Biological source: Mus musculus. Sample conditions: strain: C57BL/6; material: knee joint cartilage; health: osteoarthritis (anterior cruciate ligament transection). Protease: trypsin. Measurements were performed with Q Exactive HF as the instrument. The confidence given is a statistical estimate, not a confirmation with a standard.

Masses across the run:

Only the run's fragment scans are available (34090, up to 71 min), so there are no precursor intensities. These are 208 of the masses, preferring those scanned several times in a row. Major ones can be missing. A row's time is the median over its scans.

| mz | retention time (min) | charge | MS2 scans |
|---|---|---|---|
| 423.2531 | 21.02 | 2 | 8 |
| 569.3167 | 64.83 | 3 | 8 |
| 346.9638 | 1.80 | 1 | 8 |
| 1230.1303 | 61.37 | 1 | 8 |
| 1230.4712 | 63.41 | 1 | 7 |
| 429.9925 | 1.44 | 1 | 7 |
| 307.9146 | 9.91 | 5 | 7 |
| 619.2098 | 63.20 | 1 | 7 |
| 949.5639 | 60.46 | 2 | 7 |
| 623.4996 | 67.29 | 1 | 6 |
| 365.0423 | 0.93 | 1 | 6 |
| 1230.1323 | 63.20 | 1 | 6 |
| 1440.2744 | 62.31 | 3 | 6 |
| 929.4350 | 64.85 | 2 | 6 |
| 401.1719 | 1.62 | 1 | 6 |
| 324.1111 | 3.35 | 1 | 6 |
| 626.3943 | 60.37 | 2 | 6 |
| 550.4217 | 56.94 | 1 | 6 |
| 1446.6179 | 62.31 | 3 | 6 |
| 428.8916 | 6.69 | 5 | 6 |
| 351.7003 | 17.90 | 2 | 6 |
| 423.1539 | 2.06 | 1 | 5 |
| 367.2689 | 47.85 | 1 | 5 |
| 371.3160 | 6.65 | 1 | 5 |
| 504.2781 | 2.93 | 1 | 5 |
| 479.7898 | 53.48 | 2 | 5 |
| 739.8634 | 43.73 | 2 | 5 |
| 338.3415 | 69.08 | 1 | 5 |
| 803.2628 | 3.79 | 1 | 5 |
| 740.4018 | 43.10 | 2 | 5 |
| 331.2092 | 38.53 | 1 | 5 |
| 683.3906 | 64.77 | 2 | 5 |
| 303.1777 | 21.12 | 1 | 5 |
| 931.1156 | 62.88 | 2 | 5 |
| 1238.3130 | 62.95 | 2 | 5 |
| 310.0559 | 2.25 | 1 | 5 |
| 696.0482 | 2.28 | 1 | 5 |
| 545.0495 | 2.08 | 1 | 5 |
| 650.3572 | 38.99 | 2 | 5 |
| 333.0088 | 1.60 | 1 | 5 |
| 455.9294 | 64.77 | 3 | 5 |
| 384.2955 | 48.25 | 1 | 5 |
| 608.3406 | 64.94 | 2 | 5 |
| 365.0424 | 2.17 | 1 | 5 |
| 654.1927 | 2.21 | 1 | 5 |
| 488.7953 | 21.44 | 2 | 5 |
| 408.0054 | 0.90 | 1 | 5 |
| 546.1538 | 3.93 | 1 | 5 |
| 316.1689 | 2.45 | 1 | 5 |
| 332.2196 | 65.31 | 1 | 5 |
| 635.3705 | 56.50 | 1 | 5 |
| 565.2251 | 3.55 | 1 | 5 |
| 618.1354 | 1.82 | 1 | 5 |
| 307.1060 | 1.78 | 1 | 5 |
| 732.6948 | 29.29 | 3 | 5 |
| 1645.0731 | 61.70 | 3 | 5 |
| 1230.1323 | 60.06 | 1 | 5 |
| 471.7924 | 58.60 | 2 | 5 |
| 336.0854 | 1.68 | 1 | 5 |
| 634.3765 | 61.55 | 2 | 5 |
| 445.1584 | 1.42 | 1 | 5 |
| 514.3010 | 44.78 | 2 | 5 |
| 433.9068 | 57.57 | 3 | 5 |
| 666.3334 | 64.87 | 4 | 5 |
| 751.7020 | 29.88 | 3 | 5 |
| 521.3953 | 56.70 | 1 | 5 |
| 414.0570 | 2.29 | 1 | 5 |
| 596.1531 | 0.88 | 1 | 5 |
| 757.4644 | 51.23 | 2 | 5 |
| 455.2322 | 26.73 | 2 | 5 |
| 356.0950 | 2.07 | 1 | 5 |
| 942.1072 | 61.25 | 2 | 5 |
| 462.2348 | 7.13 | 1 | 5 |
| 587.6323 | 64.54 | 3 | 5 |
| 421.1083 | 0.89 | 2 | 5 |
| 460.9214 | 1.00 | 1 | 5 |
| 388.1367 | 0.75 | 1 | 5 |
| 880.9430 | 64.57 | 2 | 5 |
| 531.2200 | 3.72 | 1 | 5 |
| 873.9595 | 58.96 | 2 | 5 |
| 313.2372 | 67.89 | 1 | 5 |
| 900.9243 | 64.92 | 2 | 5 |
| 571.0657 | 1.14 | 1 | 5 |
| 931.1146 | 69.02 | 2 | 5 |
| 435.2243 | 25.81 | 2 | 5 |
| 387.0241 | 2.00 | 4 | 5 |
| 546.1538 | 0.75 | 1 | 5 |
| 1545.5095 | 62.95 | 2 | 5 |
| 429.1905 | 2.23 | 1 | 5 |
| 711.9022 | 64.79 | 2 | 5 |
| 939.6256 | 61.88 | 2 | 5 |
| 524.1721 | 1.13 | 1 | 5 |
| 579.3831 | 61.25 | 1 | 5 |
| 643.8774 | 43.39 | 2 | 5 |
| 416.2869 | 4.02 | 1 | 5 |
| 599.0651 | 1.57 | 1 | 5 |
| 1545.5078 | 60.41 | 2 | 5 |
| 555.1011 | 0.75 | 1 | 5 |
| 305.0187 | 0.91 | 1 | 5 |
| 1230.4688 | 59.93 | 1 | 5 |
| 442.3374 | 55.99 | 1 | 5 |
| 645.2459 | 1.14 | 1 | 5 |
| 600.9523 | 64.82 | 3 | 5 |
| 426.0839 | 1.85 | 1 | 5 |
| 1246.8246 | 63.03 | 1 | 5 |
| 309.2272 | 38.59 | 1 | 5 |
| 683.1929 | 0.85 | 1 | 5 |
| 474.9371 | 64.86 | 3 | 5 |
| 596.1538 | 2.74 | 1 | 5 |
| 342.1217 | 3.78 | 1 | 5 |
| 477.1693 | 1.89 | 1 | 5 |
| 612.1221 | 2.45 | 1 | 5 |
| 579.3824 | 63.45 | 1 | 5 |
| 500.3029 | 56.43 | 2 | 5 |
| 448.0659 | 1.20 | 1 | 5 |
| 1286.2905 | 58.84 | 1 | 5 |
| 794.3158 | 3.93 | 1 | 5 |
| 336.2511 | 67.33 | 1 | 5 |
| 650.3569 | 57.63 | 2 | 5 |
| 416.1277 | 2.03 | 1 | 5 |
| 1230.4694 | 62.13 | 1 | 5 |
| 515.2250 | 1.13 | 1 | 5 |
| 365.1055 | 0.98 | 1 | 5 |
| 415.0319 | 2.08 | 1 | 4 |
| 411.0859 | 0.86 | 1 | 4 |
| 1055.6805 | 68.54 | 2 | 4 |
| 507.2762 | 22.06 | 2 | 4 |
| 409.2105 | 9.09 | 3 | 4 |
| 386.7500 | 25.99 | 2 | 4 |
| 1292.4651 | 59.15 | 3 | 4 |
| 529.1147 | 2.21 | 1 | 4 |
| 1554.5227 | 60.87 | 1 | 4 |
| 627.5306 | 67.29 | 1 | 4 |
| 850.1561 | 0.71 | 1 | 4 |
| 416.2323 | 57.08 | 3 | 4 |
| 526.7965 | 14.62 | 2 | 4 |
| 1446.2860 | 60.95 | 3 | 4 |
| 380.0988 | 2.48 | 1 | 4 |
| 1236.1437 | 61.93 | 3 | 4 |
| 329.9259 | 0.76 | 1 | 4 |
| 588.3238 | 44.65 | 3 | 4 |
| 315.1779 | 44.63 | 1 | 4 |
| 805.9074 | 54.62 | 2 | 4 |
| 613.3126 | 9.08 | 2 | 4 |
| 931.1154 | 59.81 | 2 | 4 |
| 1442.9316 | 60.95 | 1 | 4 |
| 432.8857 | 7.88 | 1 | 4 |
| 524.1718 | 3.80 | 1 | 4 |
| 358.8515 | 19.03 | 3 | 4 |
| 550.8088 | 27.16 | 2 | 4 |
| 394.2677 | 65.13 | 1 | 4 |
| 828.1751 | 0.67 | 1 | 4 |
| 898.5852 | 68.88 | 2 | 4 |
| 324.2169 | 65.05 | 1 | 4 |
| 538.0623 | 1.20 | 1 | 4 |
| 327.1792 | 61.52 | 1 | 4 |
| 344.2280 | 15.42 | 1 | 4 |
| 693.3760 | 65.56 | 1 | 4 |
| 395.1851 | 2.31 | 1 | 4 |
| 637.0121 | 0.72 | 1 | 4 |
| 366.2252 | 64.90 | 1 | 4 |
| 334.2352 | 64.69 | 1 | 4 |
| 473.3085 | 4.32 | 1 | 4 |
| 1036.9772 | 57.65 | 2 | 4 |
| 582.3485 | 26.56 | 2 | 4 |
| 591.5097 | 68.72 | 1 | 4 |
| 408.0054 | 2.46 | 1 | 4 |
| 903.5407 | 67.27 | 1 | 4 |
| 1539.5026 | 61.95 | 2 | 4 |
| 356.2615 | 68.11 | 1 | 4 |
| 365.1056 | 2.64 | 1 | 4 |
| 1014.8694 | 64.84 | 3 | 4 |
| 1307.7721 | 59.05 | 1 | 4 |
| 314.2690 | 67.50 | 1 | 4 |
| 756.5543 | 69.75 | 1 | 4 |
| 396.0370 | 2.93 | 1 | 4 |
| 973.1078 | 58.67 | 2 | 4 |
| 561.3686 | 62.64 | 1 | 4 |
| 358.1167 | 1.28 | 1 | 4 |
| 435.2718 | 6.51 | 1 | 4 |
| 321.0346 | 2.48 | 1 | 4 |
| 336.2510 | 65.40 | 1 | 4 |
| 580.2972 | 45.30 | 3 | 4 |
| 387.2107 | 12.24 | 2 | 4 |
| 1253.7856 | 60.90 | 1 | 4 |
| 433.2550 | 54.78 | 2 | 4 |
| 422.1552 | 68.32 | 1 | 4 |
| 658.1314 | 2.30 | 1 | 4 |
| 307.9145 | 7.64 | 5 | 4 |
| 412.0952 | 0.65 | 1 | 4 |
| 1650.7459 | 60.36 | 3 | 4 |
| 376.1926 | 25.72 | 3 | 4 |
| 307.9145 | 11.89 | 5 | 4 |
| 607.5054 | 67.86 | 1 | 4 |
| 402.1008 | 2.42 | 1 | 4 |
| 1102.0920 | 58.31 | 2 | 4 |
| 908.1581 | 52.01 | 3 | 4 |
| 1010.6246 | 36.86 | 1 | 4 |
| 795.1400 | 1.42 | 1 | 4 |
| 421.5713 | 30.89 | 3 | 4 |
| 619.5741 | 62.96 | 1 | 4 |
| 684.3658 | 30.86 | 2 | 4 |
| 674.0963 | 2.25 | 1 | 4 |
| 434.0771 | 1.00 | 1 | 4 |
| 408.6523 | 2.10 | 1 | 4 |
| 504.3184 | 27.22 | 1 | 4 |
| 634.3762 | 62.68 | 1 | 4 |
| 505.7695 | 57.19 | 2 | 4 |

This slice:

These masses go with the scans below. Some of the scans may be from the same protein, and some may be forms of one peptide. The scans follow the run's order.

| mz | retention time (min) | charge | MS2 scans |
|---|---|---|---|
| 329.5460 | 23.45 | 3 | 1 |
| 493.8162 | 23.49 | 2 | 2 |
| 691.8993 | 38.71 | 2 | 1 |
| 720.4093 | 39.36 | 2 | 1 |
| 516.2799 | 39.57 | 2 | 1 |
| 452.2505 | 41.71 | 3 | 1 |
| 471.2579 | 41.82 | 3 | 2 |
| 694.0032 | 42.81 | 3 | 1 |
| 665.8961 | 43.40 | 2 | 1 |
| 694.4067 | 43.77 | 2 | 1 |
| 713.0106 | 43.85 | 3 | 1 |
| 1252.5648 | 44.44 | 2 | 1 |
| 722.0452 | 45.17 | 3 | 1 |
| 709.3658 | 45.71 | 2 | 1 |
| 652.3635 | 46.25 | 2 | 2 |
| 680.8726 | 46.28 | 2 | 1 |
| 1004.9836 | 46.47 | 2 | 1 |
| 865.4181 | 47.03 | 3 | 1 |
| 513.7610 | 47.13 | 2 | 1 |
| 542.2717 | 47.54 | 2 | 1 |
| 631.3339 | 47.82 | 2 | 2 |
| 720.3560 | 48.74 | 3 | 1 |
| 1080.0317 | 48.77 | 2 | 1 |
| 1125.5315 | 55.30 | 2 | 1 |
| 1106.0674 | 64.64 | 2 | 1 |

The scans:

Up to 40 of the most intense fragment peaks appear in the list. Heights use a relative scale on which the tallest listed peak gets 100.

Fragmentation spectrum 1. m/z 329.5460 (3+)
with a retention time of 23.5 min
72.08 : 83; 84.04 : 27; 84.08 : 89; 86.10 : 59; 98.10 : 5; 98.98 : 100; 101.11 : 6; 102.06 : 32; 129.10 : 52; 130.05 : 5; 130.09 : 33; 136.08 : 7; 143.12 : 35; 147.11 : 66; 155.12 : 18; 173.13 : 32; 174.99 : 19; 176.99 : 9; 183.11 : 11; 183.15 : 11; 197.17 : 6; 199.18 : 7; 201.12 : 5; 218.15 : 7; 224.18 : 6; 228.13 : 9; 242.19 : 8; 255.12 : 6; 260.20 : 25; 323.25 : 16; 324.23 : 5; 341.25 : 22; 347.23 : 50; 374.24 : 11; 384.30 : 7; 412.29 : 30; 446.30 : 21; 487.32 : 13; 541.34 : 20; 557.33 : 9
Proposed sequence: KLVAEVSLK [99%]
Fragment matches: 84.08 (K-17 immonium), 72.08 (V immonium), 147.11 (y1), 86.10 (L/I immonium), 129.10 (y1-18), 347.23 (y3), 130.09 (y1-17), 102.06 (E immonium), 173.13 (int(SL-28)), 412.29 (b4), 84.04 (E-18 immonium), 260.20 (y2), 341.25 (b3), 446.30 (y4), 541.34 (b5), 323.25 (b3-18), 183.11 (int(SL-18)), 557.33 (y5-18), 242.19 (b2), 384.30 (a4), 224.18 (b2-18), 101.11 (a1), 324.23 (b3-17), 201.12 (int(SL))

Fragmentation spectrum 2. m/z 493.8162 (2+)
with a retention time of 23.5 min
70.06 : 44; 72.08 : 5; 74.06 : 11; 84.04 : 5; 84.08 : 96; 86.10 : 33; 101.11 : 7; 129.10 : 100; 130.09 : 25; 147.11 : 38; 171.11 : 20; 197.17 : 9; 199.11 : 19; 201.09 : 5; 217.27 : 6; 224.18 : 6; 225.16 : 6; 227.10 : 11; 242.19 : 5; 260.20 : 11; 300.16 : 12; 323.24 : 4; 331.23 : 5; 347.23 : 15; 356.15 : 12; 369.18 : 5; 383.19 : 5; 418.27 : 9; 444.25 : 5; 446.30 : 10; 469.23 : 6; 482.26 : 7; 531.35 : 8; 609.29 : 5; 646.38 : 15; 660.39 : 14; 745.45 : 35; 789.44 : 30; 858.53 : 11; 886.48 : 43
Same neutral mass as scan 1, in a different charge state and at about the same time. Recurring here: scan 1's b2, y1, y2, y3 and y4.
Proposed sequence: KLVAEVSLK [99%]
Fragment matches: 129.10 (y1-18), 84.08 (K-17 immonium), 147.11 (y1), 745.45 (y7), 86.10 (L/I immonium), 130.09 (y1-17), 646.38 (y6), 347.23 (y3), 300.16 (int(VAE)), 260.20 (y2), 858.53 (y8), 446.30 (y4), 101.11 (a1), 224.18 (b2-18), 225.16 (b2-17), 84.04 (E-18 immonium), 72.08 (V immonium), 242.19 (b2), 323.24 (b3-18)
Apparently also in the isolation window: TPEELSAIK (2+, m/z 494.27): 199.11 (b2), 331.23 (y3), 418.27 (y4), 531.35 (y5), 660.39 (y6), 789.44 (y7), 886.48 (y8)

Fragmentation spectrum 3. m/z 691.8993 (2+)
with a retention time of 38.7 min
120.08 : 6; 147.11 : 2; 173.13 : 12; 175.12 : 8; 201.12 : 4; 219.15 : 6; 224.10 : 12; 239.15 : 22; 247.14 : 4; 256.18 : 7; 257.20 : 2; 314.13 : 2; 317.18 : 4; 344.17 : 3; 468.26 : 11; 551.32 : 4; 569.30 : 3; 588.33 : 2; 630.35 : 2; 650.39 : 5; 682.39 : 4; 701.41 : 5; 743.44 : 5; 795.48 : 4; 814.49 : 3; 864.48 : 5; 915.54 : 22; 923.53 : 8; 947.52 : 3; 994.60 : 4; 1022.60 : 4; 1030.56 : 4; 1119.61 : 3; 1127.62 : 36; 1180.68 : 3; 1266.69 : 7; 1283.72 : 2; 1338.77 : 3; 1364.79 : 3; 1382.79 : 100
Proposed sequence: VRPDTIIQVWR [99%]
Fragment matches: 1382.79 (parent), 1127.62 (y9), 239.15 (b2-17), 915.54 (y7), 468.26 (b4), 175.12 (y1), 923.53 (b8), 256.18 (b2), 1266.69 (y10-17), 701.41 (y5), 682.39 (b6), 994.60 (a9), 1022.60 (b9), 795.48 (b7), 1030.56 (y8), 344.17 (y2-17), 814.49 (y6), 1283.72 (y10), 588.33 (y4), 314.13 (int(PDT))

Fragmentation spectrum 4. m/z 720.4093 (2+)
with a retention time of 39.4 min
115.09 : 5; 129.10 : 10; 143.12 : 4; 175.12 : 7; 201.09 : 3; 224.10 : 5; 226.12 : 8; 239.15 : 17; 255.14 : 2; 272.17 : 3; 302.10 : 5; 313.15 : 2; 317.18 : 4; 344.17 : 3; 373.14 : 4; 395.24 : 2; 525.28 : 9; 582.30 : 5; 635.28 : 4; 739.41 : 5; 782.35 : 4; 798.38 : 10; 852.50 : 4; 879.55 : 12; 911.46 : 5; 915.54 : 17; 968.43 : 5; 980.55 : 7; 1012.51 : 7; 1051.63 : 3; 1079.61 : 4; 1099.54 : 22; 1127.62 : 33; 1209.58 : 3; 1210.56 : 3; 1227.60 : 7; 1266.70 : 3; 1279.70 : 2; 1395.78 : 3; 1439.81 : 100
Compared with scan 3, this peptide measures about 57.02 Da heavier. Shared peaks include that scan's y1, y7 and y9. Moved by the same mass: that scan's b4 to 525.28, b6 to 739.41, b7 to 852.50, b8 to 980.55, b9 to 1079.61.
Proposed sequence: (cam)-VRPDTIIQVWR [65%]
Fragment matches: 1439.81 (parent), 1127.62 (y9), 915.54 (y7), 129.10 (a1), 525.28 (b4), 175.12 (y1), 980.55 (b8), 739.41 (b6), 1079.61 (b9), 852.50 (b7), 344.17 (y2-17), 1266.70 (y10-17), 1051.63 (a9)

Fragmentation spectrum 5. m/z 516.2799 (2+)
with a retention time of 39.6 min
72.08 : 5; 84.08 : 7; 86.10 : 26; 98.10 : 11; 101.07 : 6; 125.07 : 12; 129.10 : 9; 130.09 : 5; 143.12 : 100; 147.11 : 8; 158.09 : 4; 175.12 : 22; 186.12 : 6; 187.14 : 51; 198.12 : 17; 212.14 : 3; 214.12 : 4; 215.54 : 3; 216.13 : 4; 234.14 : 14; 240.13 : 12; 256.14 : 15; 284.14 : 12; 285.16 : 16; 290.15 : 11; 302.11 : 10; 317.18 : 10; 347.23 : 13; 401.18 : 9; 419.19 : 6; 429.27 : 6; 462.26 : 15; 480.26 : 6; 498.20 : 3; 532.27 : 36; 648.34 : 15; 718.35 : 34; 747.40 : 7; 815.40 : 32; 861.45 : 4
Proposed sequence: (cam)-LNVWDLSK [90%]
Fragment matches: 143.12 (a1), 86.10 (L/I immonium), 285.16 (b2), 462.26 (y4), 648.34 (y5), 234.14 (y2), 347.23 (y3), 401.18 (int(VWD)), 129.10 (y1-18), 147.11 (y1), 84.08 (K-17 immonium), 747.40 (y6), 130.09 (y1-17), 72.08 (V immonium), 861.45 (y7), 216.13 (y2-18)

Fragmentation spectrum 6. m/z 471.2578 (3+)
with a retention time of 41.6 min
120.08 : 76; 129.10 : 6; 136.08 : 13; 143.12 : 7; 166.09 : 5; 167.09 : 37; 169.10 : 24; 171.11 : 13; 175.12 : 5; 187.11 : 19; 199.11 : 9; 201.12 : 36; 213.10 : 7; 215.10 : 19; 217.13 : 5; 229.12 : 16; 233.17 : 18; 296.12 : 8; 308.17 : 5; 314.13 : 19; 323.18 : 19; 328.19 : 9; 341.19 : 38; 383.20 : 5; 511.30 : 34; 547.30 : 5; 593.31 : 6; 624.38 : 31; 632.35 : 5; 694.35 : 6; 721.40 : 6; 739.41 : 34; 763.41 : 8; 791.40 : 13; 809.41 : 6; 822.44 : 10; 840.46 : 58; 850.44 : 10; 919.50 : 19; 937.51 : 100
Proposed sequence: VDLFPTDIGLH(cam)K [70%]
Fragment matches: 937.51 (y8), 120.08 (F immonium), 840.46 (y7), 341.19 (y2), 201.12 (int(DL-28)), 511.30 (y4), 739.41 (y6), 624.38 (y5), 919.50 (y8-18), 187.11 (a2), 215.10 (b2), 323.18 (y2-18), 314.13 (int(PTD)), 229.12 (int(DL)), 171.11 (int(IG)), 822.44 (y7-18), 199.11 (int(PT)), 328.19 (b3), 296.12 (int(PTD-18)), 143.12 (int(IG-28)), 129.10 (y1-18), 721.40 (y6-18), 308.17 (int(LH(cam)))

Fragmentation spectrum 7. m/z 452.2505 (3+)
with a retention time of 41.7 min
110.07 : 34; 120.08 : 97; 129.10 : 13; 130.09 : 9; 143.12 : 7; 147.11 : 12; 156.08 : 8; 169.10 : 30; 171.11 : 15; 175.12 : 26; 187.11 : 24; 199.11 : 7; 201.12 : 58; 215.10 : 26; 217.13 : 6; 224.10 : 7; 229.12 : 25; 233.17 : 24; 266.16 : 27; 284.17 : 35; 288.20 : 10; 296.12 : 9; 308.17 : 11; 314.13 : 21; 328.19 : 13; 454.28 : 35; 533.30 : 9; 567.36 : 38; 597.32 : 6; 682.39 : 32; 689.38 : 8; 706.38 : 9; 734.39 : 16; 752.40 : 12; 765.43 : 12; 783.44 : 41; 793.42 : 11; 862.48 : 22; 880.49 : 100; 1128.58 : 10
Proposed sequence: VDLFPTDIGLHK [99%]
Fragment matches: 880.49 (y8), 120.08 (F immonium), 201.12 (int(DL-28)), 783.44 (y7), 567.36 (y5), 454.28 (y4), 284.17 (y2), 110.07 (H immonium), 682.39 (y6), 266.16 (y2-18), 215.10 (b2), 229.12 (int(DL)), 187.11 (a2), 862.48 (y8-18), 314.13 (int(PTD)), 171.11 (int(IG)), 328.19 (b3), 129.10 (y1-18), 765.43 (y7-18), 147.11 (y1), 308.17 (int(GLH)), 296.12 (int(PTD-18)), 130.09 (y1-17), 199.11 (int(PT)), 143.12 (int(IG-28)), 597.32 (int(PTDIGL))

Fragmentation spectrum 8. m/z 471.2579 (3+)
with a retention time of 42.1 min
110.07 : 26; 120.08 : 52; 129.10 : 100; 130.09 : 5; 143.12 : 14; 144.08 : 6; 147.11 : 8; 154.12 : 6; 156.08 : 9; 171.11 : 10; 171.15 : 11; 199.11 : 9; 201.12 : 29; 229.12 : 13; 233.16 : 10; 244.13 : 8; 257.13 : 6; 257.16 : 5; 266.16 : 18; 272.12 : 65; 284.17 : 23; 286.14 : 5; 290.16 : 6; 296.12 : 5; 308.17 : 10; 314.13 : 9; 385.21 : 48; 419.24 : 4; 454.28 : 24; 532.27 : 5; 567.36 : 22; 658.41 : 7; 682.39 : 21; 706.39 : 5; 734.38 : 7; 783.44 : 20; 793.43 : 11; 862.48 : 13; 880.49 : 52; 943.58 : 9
Relative to scan 7, this peptide measures about 57.02 Da heavier. The peaks in common include scan 7's y1, y2, y4, y5, y6, y7 and y8. Moved by the same mass: scan 7's b2 to 272.12, b3 to 385.21.
Proposed sequence: (cam)-VDLFPTDIGLHK [70%]
Fragment matches: 129.10 (a1), 272.12 (b2), 120.08 (F immonium), 880.49 (y8), 385.21 (b3), 201.12 (int(DL-28)), 110.07 (H immonium), 454.28 (y4), 284.17 (y2), 567.36 (y5), 682.39 (y6), 783.44 (y7), 266.16 (y2-18), 143.12 (int(IG-28)), 229.12 (int(DL)), 862.48 (y8-18), 308.17 (int(GLH)), 171.11 (int(IG)), 199.11 (int(PT)), 314.13 (int(PTD)), 244.13 (a2), 147.11 (y1), 286.14 (int(DIG)), 130.09 (y1-17), 296.12 (int(PTD-18)), 532.27 (b4)

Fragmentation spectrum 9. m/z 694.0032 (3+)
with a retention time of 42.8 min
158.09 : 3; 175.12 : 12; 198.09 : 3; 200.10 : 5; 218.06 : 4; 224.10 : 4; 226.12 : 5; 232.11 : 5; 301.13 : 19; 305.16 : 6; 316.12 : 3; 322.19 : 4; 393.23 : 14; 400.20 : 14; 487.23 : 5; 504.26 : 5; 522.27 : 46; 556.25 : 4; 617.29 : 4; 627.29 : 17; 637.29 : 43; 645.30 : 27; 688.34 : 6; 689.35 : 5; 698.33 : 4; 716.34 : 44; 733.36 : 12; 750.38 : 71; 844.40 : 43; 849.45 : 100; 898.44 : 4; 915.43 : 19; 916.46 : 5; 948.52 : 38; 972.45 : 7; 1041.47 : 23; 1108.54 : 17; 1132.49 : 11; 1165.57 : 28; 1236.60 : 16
Proposed sequence: YHVSSAAQAGC(cam)VVLDEAFR [99%]
Fragment matches: 849.45 (y7), 750.38 (y6), 522.27 (y4), 716.34 (b7), 637.29 (y5), 844.40 (b8), 948.52 (y8), 1165.57 (y10), 645.30 (b6), 301.13 (b2), 915.43 (b9), 1108.54 (y9), 627.29 (b6-18), 1236.60 (y11), 400.20 (b3), 393.23 (y3), 175.12 (y1), 1132.49 (b11), 972.45 (b10), 305.16 (y2-17), 688.34 (a7), 487.23 (b4), 200.10 (int(AQ)), 504.26 (y4-18), 322.19 (y2), 698.33 (b7-18), 218.06 (int(GC(cam))), 316.12 (int(DEA)), 158.09 (y1-17)

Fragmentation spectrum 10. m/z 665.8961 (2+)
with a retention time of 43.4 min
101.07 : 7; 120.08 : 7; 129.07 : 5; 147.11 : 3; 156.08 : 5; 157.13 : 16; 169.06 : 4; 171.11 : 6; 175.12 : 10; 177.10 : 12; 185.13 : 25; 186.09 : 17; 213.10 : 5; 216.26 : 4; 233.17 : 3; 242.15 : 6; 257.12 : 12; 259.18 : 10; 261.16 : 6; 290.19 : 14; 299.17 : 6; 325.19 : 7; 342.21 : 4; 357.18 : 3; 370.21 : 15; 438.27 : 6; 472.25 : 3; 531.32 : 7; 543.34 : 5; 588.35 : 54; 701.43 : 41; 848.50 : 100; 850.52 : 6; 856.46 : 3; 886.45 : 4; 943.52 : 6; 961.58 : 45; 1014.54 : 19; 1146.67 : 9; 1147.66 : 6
Proposed sequence: LAGQIFLGGSIVR [99%]
Fragment matches: 848.50 (y8), 588.35 (y6), 961.58 (y9), 701.43 (y7), 185.13 (b2), 186.09 (int(GQ)), 157.13 (a2), 370.21 (b4), 257.12 (int(AGQ)), 175.12 (y1), 1146.67 (y11), 101.07 (Q immonium), 531.32 (y5), 120.08 (F immonium), 261.16 (int(IF)), 242.15 (b3), 299.17 (int(GQI)), 171.11 (int(LG)), 129.07 (int(AG)), 342.21 (y7-18(2+)), 233.17 (int(IF-28))

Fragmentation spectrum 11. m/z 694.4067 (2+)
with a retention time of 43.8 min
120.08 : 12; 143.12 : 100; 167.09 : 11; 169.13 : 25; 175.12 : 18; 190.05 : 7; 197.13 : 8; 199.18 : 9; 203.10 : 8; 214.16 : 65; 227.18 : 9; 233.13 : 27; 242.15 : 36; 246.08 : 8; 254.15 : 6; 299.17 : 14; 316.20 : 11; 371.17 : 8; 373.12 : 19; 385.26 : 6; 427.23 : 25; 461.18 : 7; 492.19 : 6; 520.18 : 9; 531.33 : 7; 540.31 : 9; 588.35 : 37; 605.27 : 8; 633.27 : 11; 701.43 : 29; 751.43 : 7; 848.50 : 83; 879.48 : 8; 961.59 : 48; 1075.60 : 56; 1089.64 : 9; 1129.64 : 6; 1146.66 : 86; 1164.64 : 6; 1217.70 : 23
Relative to scan 10, the neutral mass is about 57.02 Da heavier. Recurring here: that scan's y1, y5, y6, y7, y8, y9 and y11. Moved by the same mass: scan 10's b2 to 242.15, b3 to 299.17, b4 to 427.23.
Proposed sequence: (cam)-LAGQIFLGGSIVR [80%]
Fragment matches: 143.12 (a1), 1146.66 (y11), 848.50 (y8), 214.16 (a2), 961.59 (y9), 588.35 (y6), 242.15 (b2), 701.43 (y7), 427.23 (b4), 1217.70 (y12), 175.12 (y1), 299.17 (b3), 120.08 (F immonium), 1089.64 (y10), 540.31 (b5), 531.33 (y5), 1129.64 (y11-17)

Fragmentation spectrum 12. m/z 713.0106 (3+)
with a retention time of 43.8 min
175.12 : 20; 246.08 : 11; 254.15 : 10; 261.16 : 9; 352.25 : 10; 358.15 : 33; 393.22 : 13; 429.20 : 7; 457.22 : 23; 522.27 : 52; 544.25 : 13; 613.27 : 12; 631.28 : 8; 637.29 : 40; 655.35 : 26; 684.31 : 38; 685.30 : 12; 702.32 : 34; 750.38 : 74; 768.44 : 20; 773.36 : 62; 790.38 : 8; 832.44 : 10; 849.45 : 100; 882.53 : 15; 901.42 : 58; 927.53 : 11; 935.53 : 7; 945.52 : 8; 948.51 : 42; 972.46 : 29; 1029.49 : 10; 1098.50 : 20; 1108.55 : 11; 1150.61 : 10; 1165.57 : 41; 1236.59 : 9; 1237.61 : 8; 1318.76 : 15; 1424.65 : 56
Compared with scan 9, the neutral mass is about 57.02 Da heavier. Recurring here: that scan's y3, y4, y6, y7, y8, y9, y10 and y11. Moved by the same mass: that scan's b2 to 358.15, b3 to 457.22, b4 to 544.25, b6 to 702.32, b7 to 773.36.
Proposed sequence: (cam)-YHVSSAAQAGC(cam)VVLDEAFR [65%]; alternatively YH(cam)VSSAAQAGC(cam)VVLDEAFR [5%]
Fragment matches for the first candidate: 849.45 (y7), 750.38 (y6), 773.36 (b7), 901.42 (b8), 522.27 (y4), 948.51 (y8), 1165.57 (y10), 684.31 (b6-18), 702.32 (b6), 358.15 (b2), 972.46 (b9), 457.22 (b3), 175.12 (y1), 544.25 (b4), 393.22 (y3), 613.27 (b5-18), 1108.55 (y9), 1029.49 (b10), 1236.59 (y11), 631.28 (b5), 429.20 (int(LDEA))

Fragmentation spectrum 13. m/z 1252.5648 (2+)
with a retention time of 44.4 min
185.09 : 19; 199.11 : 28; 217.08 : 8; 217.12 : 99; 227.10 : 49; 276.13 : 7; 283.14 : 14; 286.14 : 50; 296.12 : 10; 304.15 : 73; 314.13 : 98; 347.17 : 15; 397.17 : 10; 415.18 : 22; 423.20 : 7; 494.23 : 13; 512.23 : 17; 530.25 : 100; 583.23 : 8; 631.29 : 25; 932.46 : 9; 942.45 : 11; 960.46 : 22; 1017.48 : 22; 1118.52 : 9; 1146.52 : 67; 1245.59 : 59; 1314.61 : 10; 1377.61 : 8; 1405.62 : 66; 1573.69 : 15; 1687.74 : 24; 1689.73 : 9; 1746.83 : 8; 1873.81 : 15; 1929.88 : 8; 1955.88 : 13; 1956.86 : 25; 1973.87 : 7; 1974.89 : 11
Proposed sequence: AFQFVETHGEVC(cam)PANWTPESPT [99%]
Fragment matches: 530.25 (y5), 217.12 (y2), 314.13 (int(PES)), 304.15 (y3), 1146.52 (b10), 1405.62 (b12), 1245.59 (b11), 286.14 (y3-18), 227.10 (int(PE)), 199.11 (y2-18), 1956.86 (b17-18), 631.29 (y6), 1687.74 (b15), 415.18 (y4-18), 960.46 (b8), 1017.48 (b9), 185.09 (int(SP)), 512.23 (y5-18), 1873.81 (b16), 1573.69 (b14), 347.17 (b3), 283.14 (int(PAN)), 494.23 (b4), 1974.89 (b17), 942.45 (b8-18), 296.12 (int(PES-18)), 932.46 (a8), 1118.52 (a10), 423.20 (int(FQF)), 276.13 (int(FQ))

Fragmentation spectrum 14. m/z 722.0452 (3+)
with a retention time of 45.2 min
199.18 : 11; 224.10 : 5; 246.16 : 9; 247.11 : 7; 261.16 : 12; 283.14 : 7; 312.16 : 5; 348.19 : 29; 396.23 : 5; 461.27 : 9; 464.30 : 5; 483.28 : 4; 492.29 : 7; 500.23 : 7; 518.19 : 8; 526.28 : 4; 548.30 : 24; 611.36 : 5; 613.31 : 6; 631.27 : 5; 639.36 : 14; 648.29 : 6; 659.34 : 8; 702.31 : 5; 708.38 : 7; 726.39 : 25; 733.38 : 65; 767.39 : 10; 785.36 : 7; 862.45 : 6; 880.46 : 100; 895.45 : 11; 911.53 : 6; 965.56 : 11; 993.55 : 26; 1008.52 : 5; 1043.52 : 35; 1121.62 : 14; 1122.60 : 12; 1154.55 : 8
Proposed sequence: IIGAHFSPGLQYFGQSLSGGK [99%]
Fragment matches: 880.46 (b9), 733.38 (y8), 1043.52 (y10), 348.19 (y4), 993.55 (b10), 726.39 (b7), 548.30 (y6), 639.36 (b6), 1121.62 (b11), 261.16 (y3), 965.56 (a10), 199.18 (a2), 461.27 (y5), 1154.55 (y11-17), 659.34 (y7-17), 492.29 (b5), 708.38 (b7-18), 862.45 (b9-18), 464.30 (a5), 396.23 (int(PGLQ))

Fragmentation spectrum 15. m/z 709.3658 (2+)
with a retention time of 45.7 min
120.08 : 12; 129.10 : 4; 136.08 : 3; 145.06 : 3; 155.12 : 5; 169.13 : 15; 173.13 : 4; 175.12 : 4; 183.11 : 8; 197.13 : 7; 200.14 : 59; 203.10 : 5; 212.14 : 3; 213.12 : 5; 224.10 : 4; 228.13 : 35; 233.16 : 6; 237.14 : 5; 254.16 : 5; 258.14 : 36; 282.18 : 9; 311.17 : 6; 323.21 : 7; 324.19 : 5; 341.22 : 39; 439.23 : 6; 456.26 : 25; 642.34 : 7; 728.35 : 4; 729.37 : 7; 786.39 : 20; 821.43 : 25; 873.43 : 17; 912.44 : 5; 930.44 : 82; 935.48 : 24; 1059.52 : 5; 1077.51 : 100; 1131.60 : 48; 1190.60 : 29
Proposed sequence: NLLFGSGSWPRPS [99%]
Fragment matches: 1077.51 (y10), 930.44 (y9), 200.14 (a2), 341.22 (b3), 228.13 (b2), 1190.60 (y11), 456.26 (y4), 786.39 (y7), 873.43 (y8), 120.08 (F immonium), 729.37 (y6), 323.21 (b3-18), 642.34 (y5), 439.23 (y4-17), 203.10 (y2), 912.44 (y9-18), 324.19 (b3-17), 254.16 (int(PR)), 1059.52 (b10), 145.06 (int(GS))

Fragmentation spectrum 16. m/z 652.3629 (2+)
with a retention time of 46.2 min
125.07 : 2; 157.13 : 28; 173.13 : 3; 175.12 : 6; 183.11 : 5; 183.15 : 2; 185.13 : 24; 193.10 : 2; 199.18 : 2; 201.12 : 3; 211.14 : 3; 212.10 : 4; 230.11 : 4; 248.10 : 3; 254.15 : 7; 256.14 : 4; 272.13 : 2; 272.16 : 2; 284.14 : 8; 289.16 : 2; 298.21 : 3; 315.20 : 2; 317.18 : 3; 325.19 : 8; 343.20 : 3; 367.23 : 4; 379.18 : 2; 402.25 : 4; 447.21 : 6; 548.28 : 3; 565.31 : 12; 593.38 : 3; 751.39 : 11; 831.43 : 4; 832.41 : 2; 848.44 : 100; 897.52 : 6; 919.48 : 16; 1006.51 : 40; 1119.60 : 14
Proposed sequence: ALLSAPWYLNR [99%]
Fragment matches: 848.44 (y6), 1006.51 (y8), 157.13 (a2), 185.13 (b2), 919.48 (y7), 1119.60 (y9), 565.31 (y4), 751.39 (y5), 284.14 (int(PW)), 254.15 (int(LSA-18)), 447.21 (int(PWY)), 175.12 (y1), 183.11 (int(LS-18)), 367.23 (b4-18), 256.14 (int(PW-28)), 402.25 (y3), 201.12 (int(LS)), 548.28 (y4-17), 298.21 (b3), 173.13 (int(LS-28)), 272.13 (y2-17), 289.16 (y2), 272.16 (int(LSA))

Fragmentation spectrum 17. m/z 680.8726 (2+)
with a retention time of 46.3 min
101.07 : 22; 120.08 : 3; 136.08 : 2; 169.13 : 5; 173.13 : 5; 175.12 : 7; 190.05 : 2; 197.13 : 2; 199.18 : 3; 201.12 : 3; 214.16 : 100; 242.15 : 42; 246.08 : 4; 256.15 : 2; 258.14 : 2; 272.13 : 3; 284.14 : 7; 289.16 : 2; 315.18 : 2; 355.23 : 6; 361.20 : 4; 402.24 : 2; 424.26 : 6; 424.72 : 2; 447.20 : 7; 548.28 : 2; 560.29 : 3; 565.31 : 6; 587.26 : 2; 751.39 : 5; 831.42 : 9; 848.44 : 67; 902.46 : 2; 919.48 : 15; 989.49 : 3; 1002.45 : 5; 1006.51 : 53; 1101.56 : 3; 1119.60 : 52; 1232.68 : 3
Compared with scan 16, the neutral mass is about 57.02 Da heavier. The peaks in common include that scan's y2, y3, y4, y5, y6, y7, y8 and y9. Shifted by that mass: scan 16's b2 to 242.15, b3 to 355.23.
Proposed sequence: (cam)-ALLSAPWYLNR [85%]
Fragment matches: 214.16 (a2), 848.44 (y6), 1006.51 (y8), 1119.60 (y9), 242.15 (b2), 101.07 (a1), 919.48 (y7), 831.42 (y6-17), 175.12 (y1), 284.14 (int(PW)), 447.20 (int(PWY)), 355.23 (b3), 424.26 (b4-18), 565.31 (y4), 751.39 (y5), 173.13 (int(LS-28)), 989.49 (y8-17), 560.29 (int(PWYL)), 1232.68 (y10), 272.13 (y2-17), 201.12 (int(LS)), 402.24 (y3), 424.72 (y6(2+)), 136.08 (Y immonium), 289.16 (y2), 256.15 (int(PW-28)), 548.28 (y4-17), 902.46 (y7-17)

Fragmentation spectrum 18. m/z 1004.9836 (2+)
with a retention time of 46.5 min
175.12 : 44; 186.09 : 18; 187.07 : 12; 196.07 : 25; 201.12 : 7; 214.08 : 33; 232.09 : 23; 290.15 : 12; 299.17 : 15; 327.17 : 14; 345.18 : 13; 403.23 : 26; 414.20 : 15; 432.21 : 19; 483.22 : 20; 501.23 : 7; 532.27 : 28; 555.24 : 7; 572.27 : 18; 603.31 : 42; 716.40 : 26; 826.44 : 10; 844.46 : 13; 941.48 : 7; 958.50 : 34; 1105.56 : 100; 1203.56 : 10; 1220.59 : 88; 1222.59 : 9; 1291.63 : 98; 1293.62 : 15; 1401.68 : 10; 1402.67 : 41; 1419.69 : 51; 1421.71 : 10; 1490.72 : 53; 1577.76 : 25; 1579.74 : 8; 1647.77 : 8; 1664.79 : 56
Proposed sequence: (cam)-SSLSSAQADFNQLAELDR [70%]
Fragment matches: 1105.56 (y9), 1291.63 (y11), 1220.59 (y10), 1664.79 (y15), 1490.72 (y13), 1419.69 (y12), 175.12 (y1), 603.31 (y5), 1402.67 (y12-17), 958.50 (y8), 214.08 (b2-18), 532.27 (y4), 403.23 (y3), 716.40 (y6), 1577.76 (y14), 232.09 (b2), 432.21 (b4), 572.27 (b6-18), 414.20 (b4-18), 327.17 (b3-18), 345.18 (b3), 844.46 (y7), 187.07 (int(AD)), 290.15 (y2), 1203.56 (y10-17), 826.44 (y7-18), 1401.68 (y12-18), 1647.77 (y15-17), 201.12 (int(SL)), 501.23 (b5-18), 941.48 (y8-17)

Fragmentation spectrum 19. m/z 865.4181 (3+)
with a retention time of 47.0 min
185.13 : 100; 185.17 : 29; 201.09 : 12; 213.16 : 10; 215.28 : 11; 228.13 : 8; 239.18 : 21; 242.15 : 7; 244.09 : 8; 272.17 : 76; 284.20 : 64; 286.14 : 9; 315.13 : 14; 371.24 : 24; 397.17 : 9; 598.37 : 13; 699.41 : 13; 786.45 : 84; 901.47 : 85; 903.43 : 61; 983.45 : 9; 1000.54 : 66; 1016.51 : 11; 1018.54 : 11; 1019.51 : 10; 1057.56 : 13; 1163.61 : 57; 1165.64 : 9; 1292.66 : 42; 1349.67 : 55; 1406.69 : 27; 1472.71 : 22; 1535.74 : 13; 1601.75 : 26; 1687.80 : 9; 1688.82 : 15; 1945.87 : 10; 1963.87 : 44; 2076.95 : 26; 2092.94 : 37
Proposed sequence: not identified

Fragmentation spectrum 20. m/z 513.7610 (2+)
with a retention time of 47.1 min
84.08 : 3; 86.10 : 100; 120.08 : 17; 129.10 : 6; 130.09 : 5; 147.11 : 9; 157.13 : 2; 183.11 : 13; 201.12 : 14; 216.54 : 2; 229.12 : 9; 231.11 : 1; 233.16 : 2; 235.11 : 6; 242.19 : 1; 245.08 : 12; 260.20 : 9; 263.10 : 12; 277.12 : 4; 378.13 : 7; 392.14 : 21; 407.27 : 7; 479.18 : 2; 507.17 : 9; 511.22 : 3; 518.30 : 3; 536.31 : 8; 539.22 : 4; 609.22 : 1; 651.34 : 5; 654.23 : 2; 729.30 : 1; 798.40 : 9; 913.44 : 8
Proposed sequence: IDFDEFLK [99%]
Fragment matches: 86.10 (L/I immonium), 392.14 (int(FDE)), 120.08 (F immonium), 201.12 (a2), 245.08 (int(DE)), 263.10 (int(DF)), 229.12 (b2), 507.17 (int(DFDE)), 798.40 (y6), 260.20 (y2), 147.11 (y1), 913.44 (y7), 536.31 (y4), 407.27 (y3), 378.13 (int(DFD)), 129.10 (y1-18), 235.11 (int(DF-28)), 651.34 (y5), 130.09 (y1-17), 539.22 (int(FDEF)), 277.12 (int(EF)), 84.08 (K-17 immonium), 518.30 (y4-18), 242.19 (y2-18)

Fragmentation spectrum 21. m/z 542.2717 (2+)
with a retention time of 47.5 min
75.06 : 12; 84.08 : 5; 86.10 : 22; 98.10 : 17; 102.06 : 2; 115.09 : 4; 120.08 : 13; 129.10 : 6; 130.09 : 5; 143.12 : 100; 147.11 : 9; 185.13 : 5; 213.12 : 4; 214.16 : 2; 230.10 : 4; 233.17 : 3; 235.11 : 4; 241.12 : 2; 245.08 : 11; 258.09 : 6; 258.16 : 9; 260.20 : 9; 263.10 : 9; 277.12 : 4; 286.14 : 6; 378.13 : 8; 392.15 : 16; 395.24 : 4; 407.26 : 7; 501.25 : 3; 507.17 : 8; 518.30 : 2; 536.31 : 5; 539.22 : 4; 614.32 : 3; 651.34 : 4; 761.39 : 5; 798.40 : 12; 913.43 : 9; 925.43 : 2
Relative to scan 20, the neutral mass is about 57.02 Da heavier. Shared peaks include that scan's y1, y2, y3, y4, y5, y6 and y7. Shifted by that mass: scan 20's b2 to 286.14.
Proposed sequence: (cam)-IDFDEFLK [90%]
Fragment matches: 143.12 (a1), 86.10 (L/I immonium), 392.15 (int(FDE)), 120.08 (F immonium), 798.40 (y6), 245.08 (int(DE)), 263.10 (int(DF)), 147.11 (y1), 913.43 (y7), 260.20 (y2), 378.13 (int(DFD)), 507.17 (int(DFDE)), 407.26 (y3), 129.10 (y1-18), 286.14 (b2), 536.31 (y4), 130.09 (y1-17), 84.08 (K-17 immonium), 235.11 (int(DF-28)), 277.12 (int(EF)), 539.22 (int(FDEF)), 651.34 (y5), 102.06 (E immonium), 518.30 (y4-18)

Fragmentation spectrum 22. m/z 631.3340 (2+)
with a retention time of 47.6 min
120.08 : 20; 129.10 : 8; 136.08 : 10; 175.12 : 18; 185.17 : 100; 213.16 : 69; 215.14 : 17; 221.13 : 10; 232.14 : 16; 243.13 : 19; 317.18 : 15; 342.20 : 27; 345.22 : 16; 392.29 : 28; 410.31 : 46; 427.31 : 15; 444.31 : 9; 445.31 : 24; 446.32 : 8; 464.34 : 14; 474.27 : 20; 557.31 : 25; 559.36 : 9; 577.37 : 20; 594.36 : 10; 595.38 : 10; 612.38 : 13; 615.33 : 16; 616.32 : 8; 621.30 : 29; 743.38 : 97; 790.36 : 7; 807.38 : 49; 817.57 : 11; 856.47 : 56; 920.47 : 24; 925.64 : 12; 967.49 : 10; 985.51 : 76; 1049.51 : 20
Proposed sequence: VLEIWM(ox)ELGR [99%]
Fragment matches: 185.17 (a2), 743.38 (y6-64), 985.51 (y8-64), 213.16 (b2), 856.47 (y7-64), 807.38 (y6), 621.30 (y5), 342.20 (b3), 557.31 (y5-64), 920.47 (y7), 1049.51 (y8), 474.27 (y4), 175.12 (y1), 345.22 (y3), 232.14 (y2), 790.36 (y6-17)

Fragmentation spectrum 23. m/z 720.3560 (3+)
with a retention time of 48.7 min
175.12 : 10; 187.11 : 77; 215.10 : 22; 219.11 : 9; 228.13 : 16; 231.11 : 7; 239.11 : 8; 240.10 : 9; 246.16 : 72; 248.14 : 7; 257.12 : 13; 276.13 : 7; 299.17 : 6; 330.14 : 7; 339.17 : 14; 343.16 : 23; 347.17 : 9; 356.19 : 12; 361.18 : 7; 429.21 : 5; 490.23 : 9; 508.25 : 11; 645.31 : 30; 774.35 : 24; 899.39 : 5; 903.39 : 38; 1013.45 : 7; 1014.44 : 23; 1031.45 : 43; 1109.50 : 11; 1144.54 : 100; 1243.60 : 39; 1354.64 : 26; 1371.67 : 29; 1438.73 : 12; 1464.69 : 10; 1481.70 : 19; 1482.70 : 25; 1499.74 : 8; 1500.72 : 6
Proposed sequence: DVQFAVQQVLQEEHFDAR [99%]
Fragment matches: 1144.54 (y9), 187.11 (a2), 246.16 (y2), 1031.45 (y8), 1243.60 (y10), 903.39 (y7), 645.31 (y5), 1371.67 (y11), 1354.64 (y11-17), 1482.70 (y12-17), 774.35 (y6), 343.16 (b3), 1014.44 (y8-17), 215.10 (b2), 1481.70 (y12-18), 228.13 (int(VQ)), 257.12 (int(QQ)), 356.19 (int(VQQ)), 508.25 (y4), 175.12 (y1), 219.11 (int(FA)), 347.17 (int(QFA)), 490.23 (b4), 1013.45 (y8-18), 361.18 (y3), 276.13 (int(QF)), 248.14 (int(QF-28)), 299.17 (int(AVQ))

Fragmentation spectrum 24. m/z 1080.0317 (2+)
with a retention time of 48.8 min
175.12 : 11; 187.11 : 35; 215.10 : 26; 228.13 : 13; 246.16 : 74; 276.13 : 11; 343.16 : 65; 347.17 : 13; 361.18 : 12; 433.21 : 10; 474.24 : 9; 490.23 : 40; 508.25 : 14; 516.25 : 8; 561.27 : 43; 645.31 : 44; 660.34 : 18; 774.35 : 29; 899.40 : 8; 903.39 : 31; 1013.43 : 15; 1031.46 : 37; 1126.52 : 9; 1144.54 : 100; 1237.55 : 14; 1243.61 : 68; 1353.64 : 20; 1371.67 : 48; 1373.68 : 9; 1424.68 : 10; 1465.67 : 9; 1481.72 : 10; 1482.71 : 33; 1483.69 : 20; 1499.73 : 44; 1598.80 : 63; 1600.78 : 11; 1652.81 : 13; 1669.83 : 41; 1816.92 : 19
Same neutral mass as scan 23, at another charge and at about the same time. The peaks in common include scan 23's y4, y5, y6, y7, y8, y9, y10 and y11.
Proposed sequence: DVQFAVQQVLQEEHFDAR [99%]
Fragment matches: 1144.54 (y9), 246.16 (y2), 1243.61 (y10), 343.16 (b3), 1598.80 (y13), 1371.67 (y11), 1499.73 (y12), 645.31 (y5), 561.27 (b5), 1669.83 (y14), 490.23 (b4), 1031.46 (y8), 187.11 (a2), 1482.71 (y12-17), 903.39 (y7), 774.35 (y6), 215.10 (b2), 660.34 (b6), 508.25 (y4), 1652.81 (y14-17), 228.13 (int(VQ)), 347.17 (int(QFA)), 361.18 (y3), 276.13 (int(QF)), 175.12 (y1), 1481.72 (y12-18), 1126.52 (y9-18)

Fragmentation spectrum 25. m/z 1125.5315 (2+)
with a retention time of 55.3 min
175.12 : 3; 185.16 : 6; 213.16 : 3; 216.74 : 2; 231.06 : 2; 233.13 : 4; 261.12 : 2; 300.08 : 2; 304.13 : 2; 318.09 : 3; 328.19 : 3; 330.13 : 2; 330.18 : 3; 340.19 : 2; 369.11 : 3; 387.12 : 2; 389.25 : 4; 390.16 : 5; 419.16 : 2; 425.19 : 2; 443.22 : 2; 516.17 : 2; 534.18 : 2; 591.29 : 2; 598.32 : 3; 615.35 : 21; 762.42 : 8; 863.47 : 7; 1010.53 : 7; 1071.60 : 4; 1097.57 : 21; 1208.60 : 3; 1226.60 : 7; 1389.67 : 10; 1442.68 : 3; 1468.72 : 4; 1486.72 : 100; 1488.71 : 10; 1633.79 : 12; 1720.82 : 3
Proposed sequence: LVDDSSFPYESFTFPELTR [99%]
Fragment matches: 1486.72 (y12), 1097.57 (y9), 615.35 (y5), 1633.79 (y13), 1389.67 (y11), 762.42 (y6), 1010.53 (y8), 1226.60 (y10), 863.47 (y7), 185.16 (a2), 390.16 (int(PYE)), 1468.72 (y12-18), 389.25 (y3), 233.13 (int(PY-28)), 175.12 (y1), 1720.82 (y14), 318.09 (int(DDS)), 213.16 (b2), 328.19 (b3), 598.32 (y5-17), 1208.60 (y10-18), 300.08 (int(DDS-18)), 261.12 (int(PY)), 231.06 (int(DD)), 340.19 (int(PEL)), 330.13 (int(VDD)), 443.22 (b4)

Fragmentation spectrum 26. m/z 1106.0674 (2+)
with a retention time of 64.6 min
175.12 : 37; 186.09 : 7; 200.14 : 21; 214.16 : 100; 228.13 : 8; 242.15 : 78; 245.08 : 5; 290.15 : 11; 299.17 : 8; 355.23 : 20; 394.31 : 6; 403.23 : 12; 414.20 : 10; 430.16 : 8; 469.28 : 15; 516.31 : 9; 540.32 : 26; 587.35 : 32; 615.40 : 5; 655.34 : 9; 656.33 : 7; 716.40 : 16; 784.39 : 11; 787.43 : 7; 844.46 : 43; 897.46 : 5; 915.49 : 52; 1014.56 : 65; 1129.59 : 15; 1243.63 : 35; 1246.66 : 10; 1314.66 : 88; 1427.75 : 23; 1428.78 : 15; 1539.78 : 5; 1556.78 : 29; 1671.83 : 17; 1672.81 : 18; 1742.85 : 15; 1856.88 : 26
Proposed sequence: (cam)-ALINADELANDVAGAEALLDR [65%]
Fragment matches: 214.16 (a2), 1314.66 (y13), 242.15 (b2), 1014.56 (y10), 915.49 (y9), 844.46 (y8), 175.12 (y1), 1243.63 (y12), 587.35 (y5), 1556.78 (y15), 540.32 (b5), 1856.88 (y18), 1427.75 (y14), 200.14 (int(IN-28)), 355.23 (b3), 1671.83 (y16), 716.40 (y6), 469.28 (b4), 1742.85 (y17), 1129.59 (y11), 403.23 (y3), 784.39 (b7), 290.15 (y2), 414.20 (int(INAD)), 655.34 (b6), 516.31 (y4), 228.13 (int(IN)), 430.16 (int(NADE)), 299.17 (int(INA)), 787.43 (y7), 186.09 (int(NA)), 897.46 (b8), 245.08 (int(DE)), 1539.78 (y15-17)

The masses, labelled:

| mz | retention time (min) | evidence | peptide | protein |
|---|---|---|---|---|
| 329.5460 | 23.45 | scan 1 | KLVAEVSLK | Tgm2 |
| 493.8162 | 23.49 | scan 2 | KLVAEVSLK | Tgm2 |
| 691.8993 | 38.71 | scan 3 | VRPDTIIQVWR | Hexa |
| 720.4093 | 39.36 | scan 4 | (cam)-VRPDTIIQVWR (uncertain) | Hexa, if the peptide is right |
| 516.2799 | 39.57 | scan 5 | (cam)-LNVWDLSK | Rbbp4 (or a close relative) |
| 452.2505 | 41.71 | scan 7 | VDLFPTDIGLHK | Tgm2 |
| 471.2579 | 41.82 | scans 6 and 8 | (cam)-VDLFPTDIGLHK (uncertain) | Tgm2, if the peptide is right |
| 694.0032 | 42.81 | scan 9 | YHVSSAAQAGC(cam)VVLDEAFR | Hexa |
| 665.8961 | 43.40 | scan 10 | LAGQIFLGGSIVR | Selenbp1 |
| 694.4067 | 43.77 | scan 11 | (cam)-LAGQIFLGGSIVR (uncertain) | Selenbp1, if the peptide is right |
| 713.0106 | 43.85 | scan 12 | (cam)-YHVSSAAQAGC(cam)VVLDEAFR (uncertain) | Hexa, if the peptide is right |
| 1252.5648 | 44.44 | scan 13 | AFQFVETHGEVC(cam)PANWTPESPT | Prdx3 |
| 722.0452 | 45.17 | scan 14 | IIGAHFSPGLQYFGQSLSGGK | Itgam |
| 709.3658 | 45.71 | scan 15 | NLLFGSGSWPRPS | Hexa |
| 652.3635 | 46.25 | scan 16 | ALLSAPWYLNR | Hexa |
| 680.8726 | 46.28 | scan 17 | (cam)-ALLSAPWYLNR | Hexa |
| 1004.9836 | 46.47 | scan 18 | (cam)-SSLSSAQADFNQLAELDR (uncertain) | Sptan1, if the peptide is right |
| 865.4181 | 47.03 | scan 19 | unknown | - |
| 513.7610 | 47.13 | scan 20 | IDFDEFLK | Tnnc2 |
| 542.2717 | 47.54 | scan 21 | (cam)-IDFDEFLK | Tnnc2 |
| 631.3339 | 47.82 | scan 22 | VLEIWM(ox)ELGR | Sod3 |
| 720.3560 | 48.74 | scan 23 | DVQFAVQQVLQEEHFDAR | Apeh |
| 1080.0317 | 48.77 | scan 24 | DVQFAVQQVLQEEHFDAR | Apeh |
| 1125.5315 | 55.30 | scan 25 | LVDDSSFPYESFTFPELTR | Hexa |
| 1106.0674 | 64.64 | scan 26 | (cam)-ALINADELANDVAGAEALLDR (uncertain) | Sptan1, if the peptide is right |

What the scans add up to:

- Scans 1, 2 and 7: 2 peptides of Protein-glutamine gamma-glutamyltransferase 2 (Tgm2, P21981). These scans cover residues 601-609 and 651-662 of its 686 residues. Scans 6 and 8 may belong here too.
- Scans 3, 9, 15, 16, 17 and 25: 5 peptides of Beta-hexosaminidase subunit alpha (Hexa, P29416). These scans cover residues 48-66, 70-82, 205-223, 382-392 and 413-423 of its 528 residues. Scans 4 and 12 may belong here too.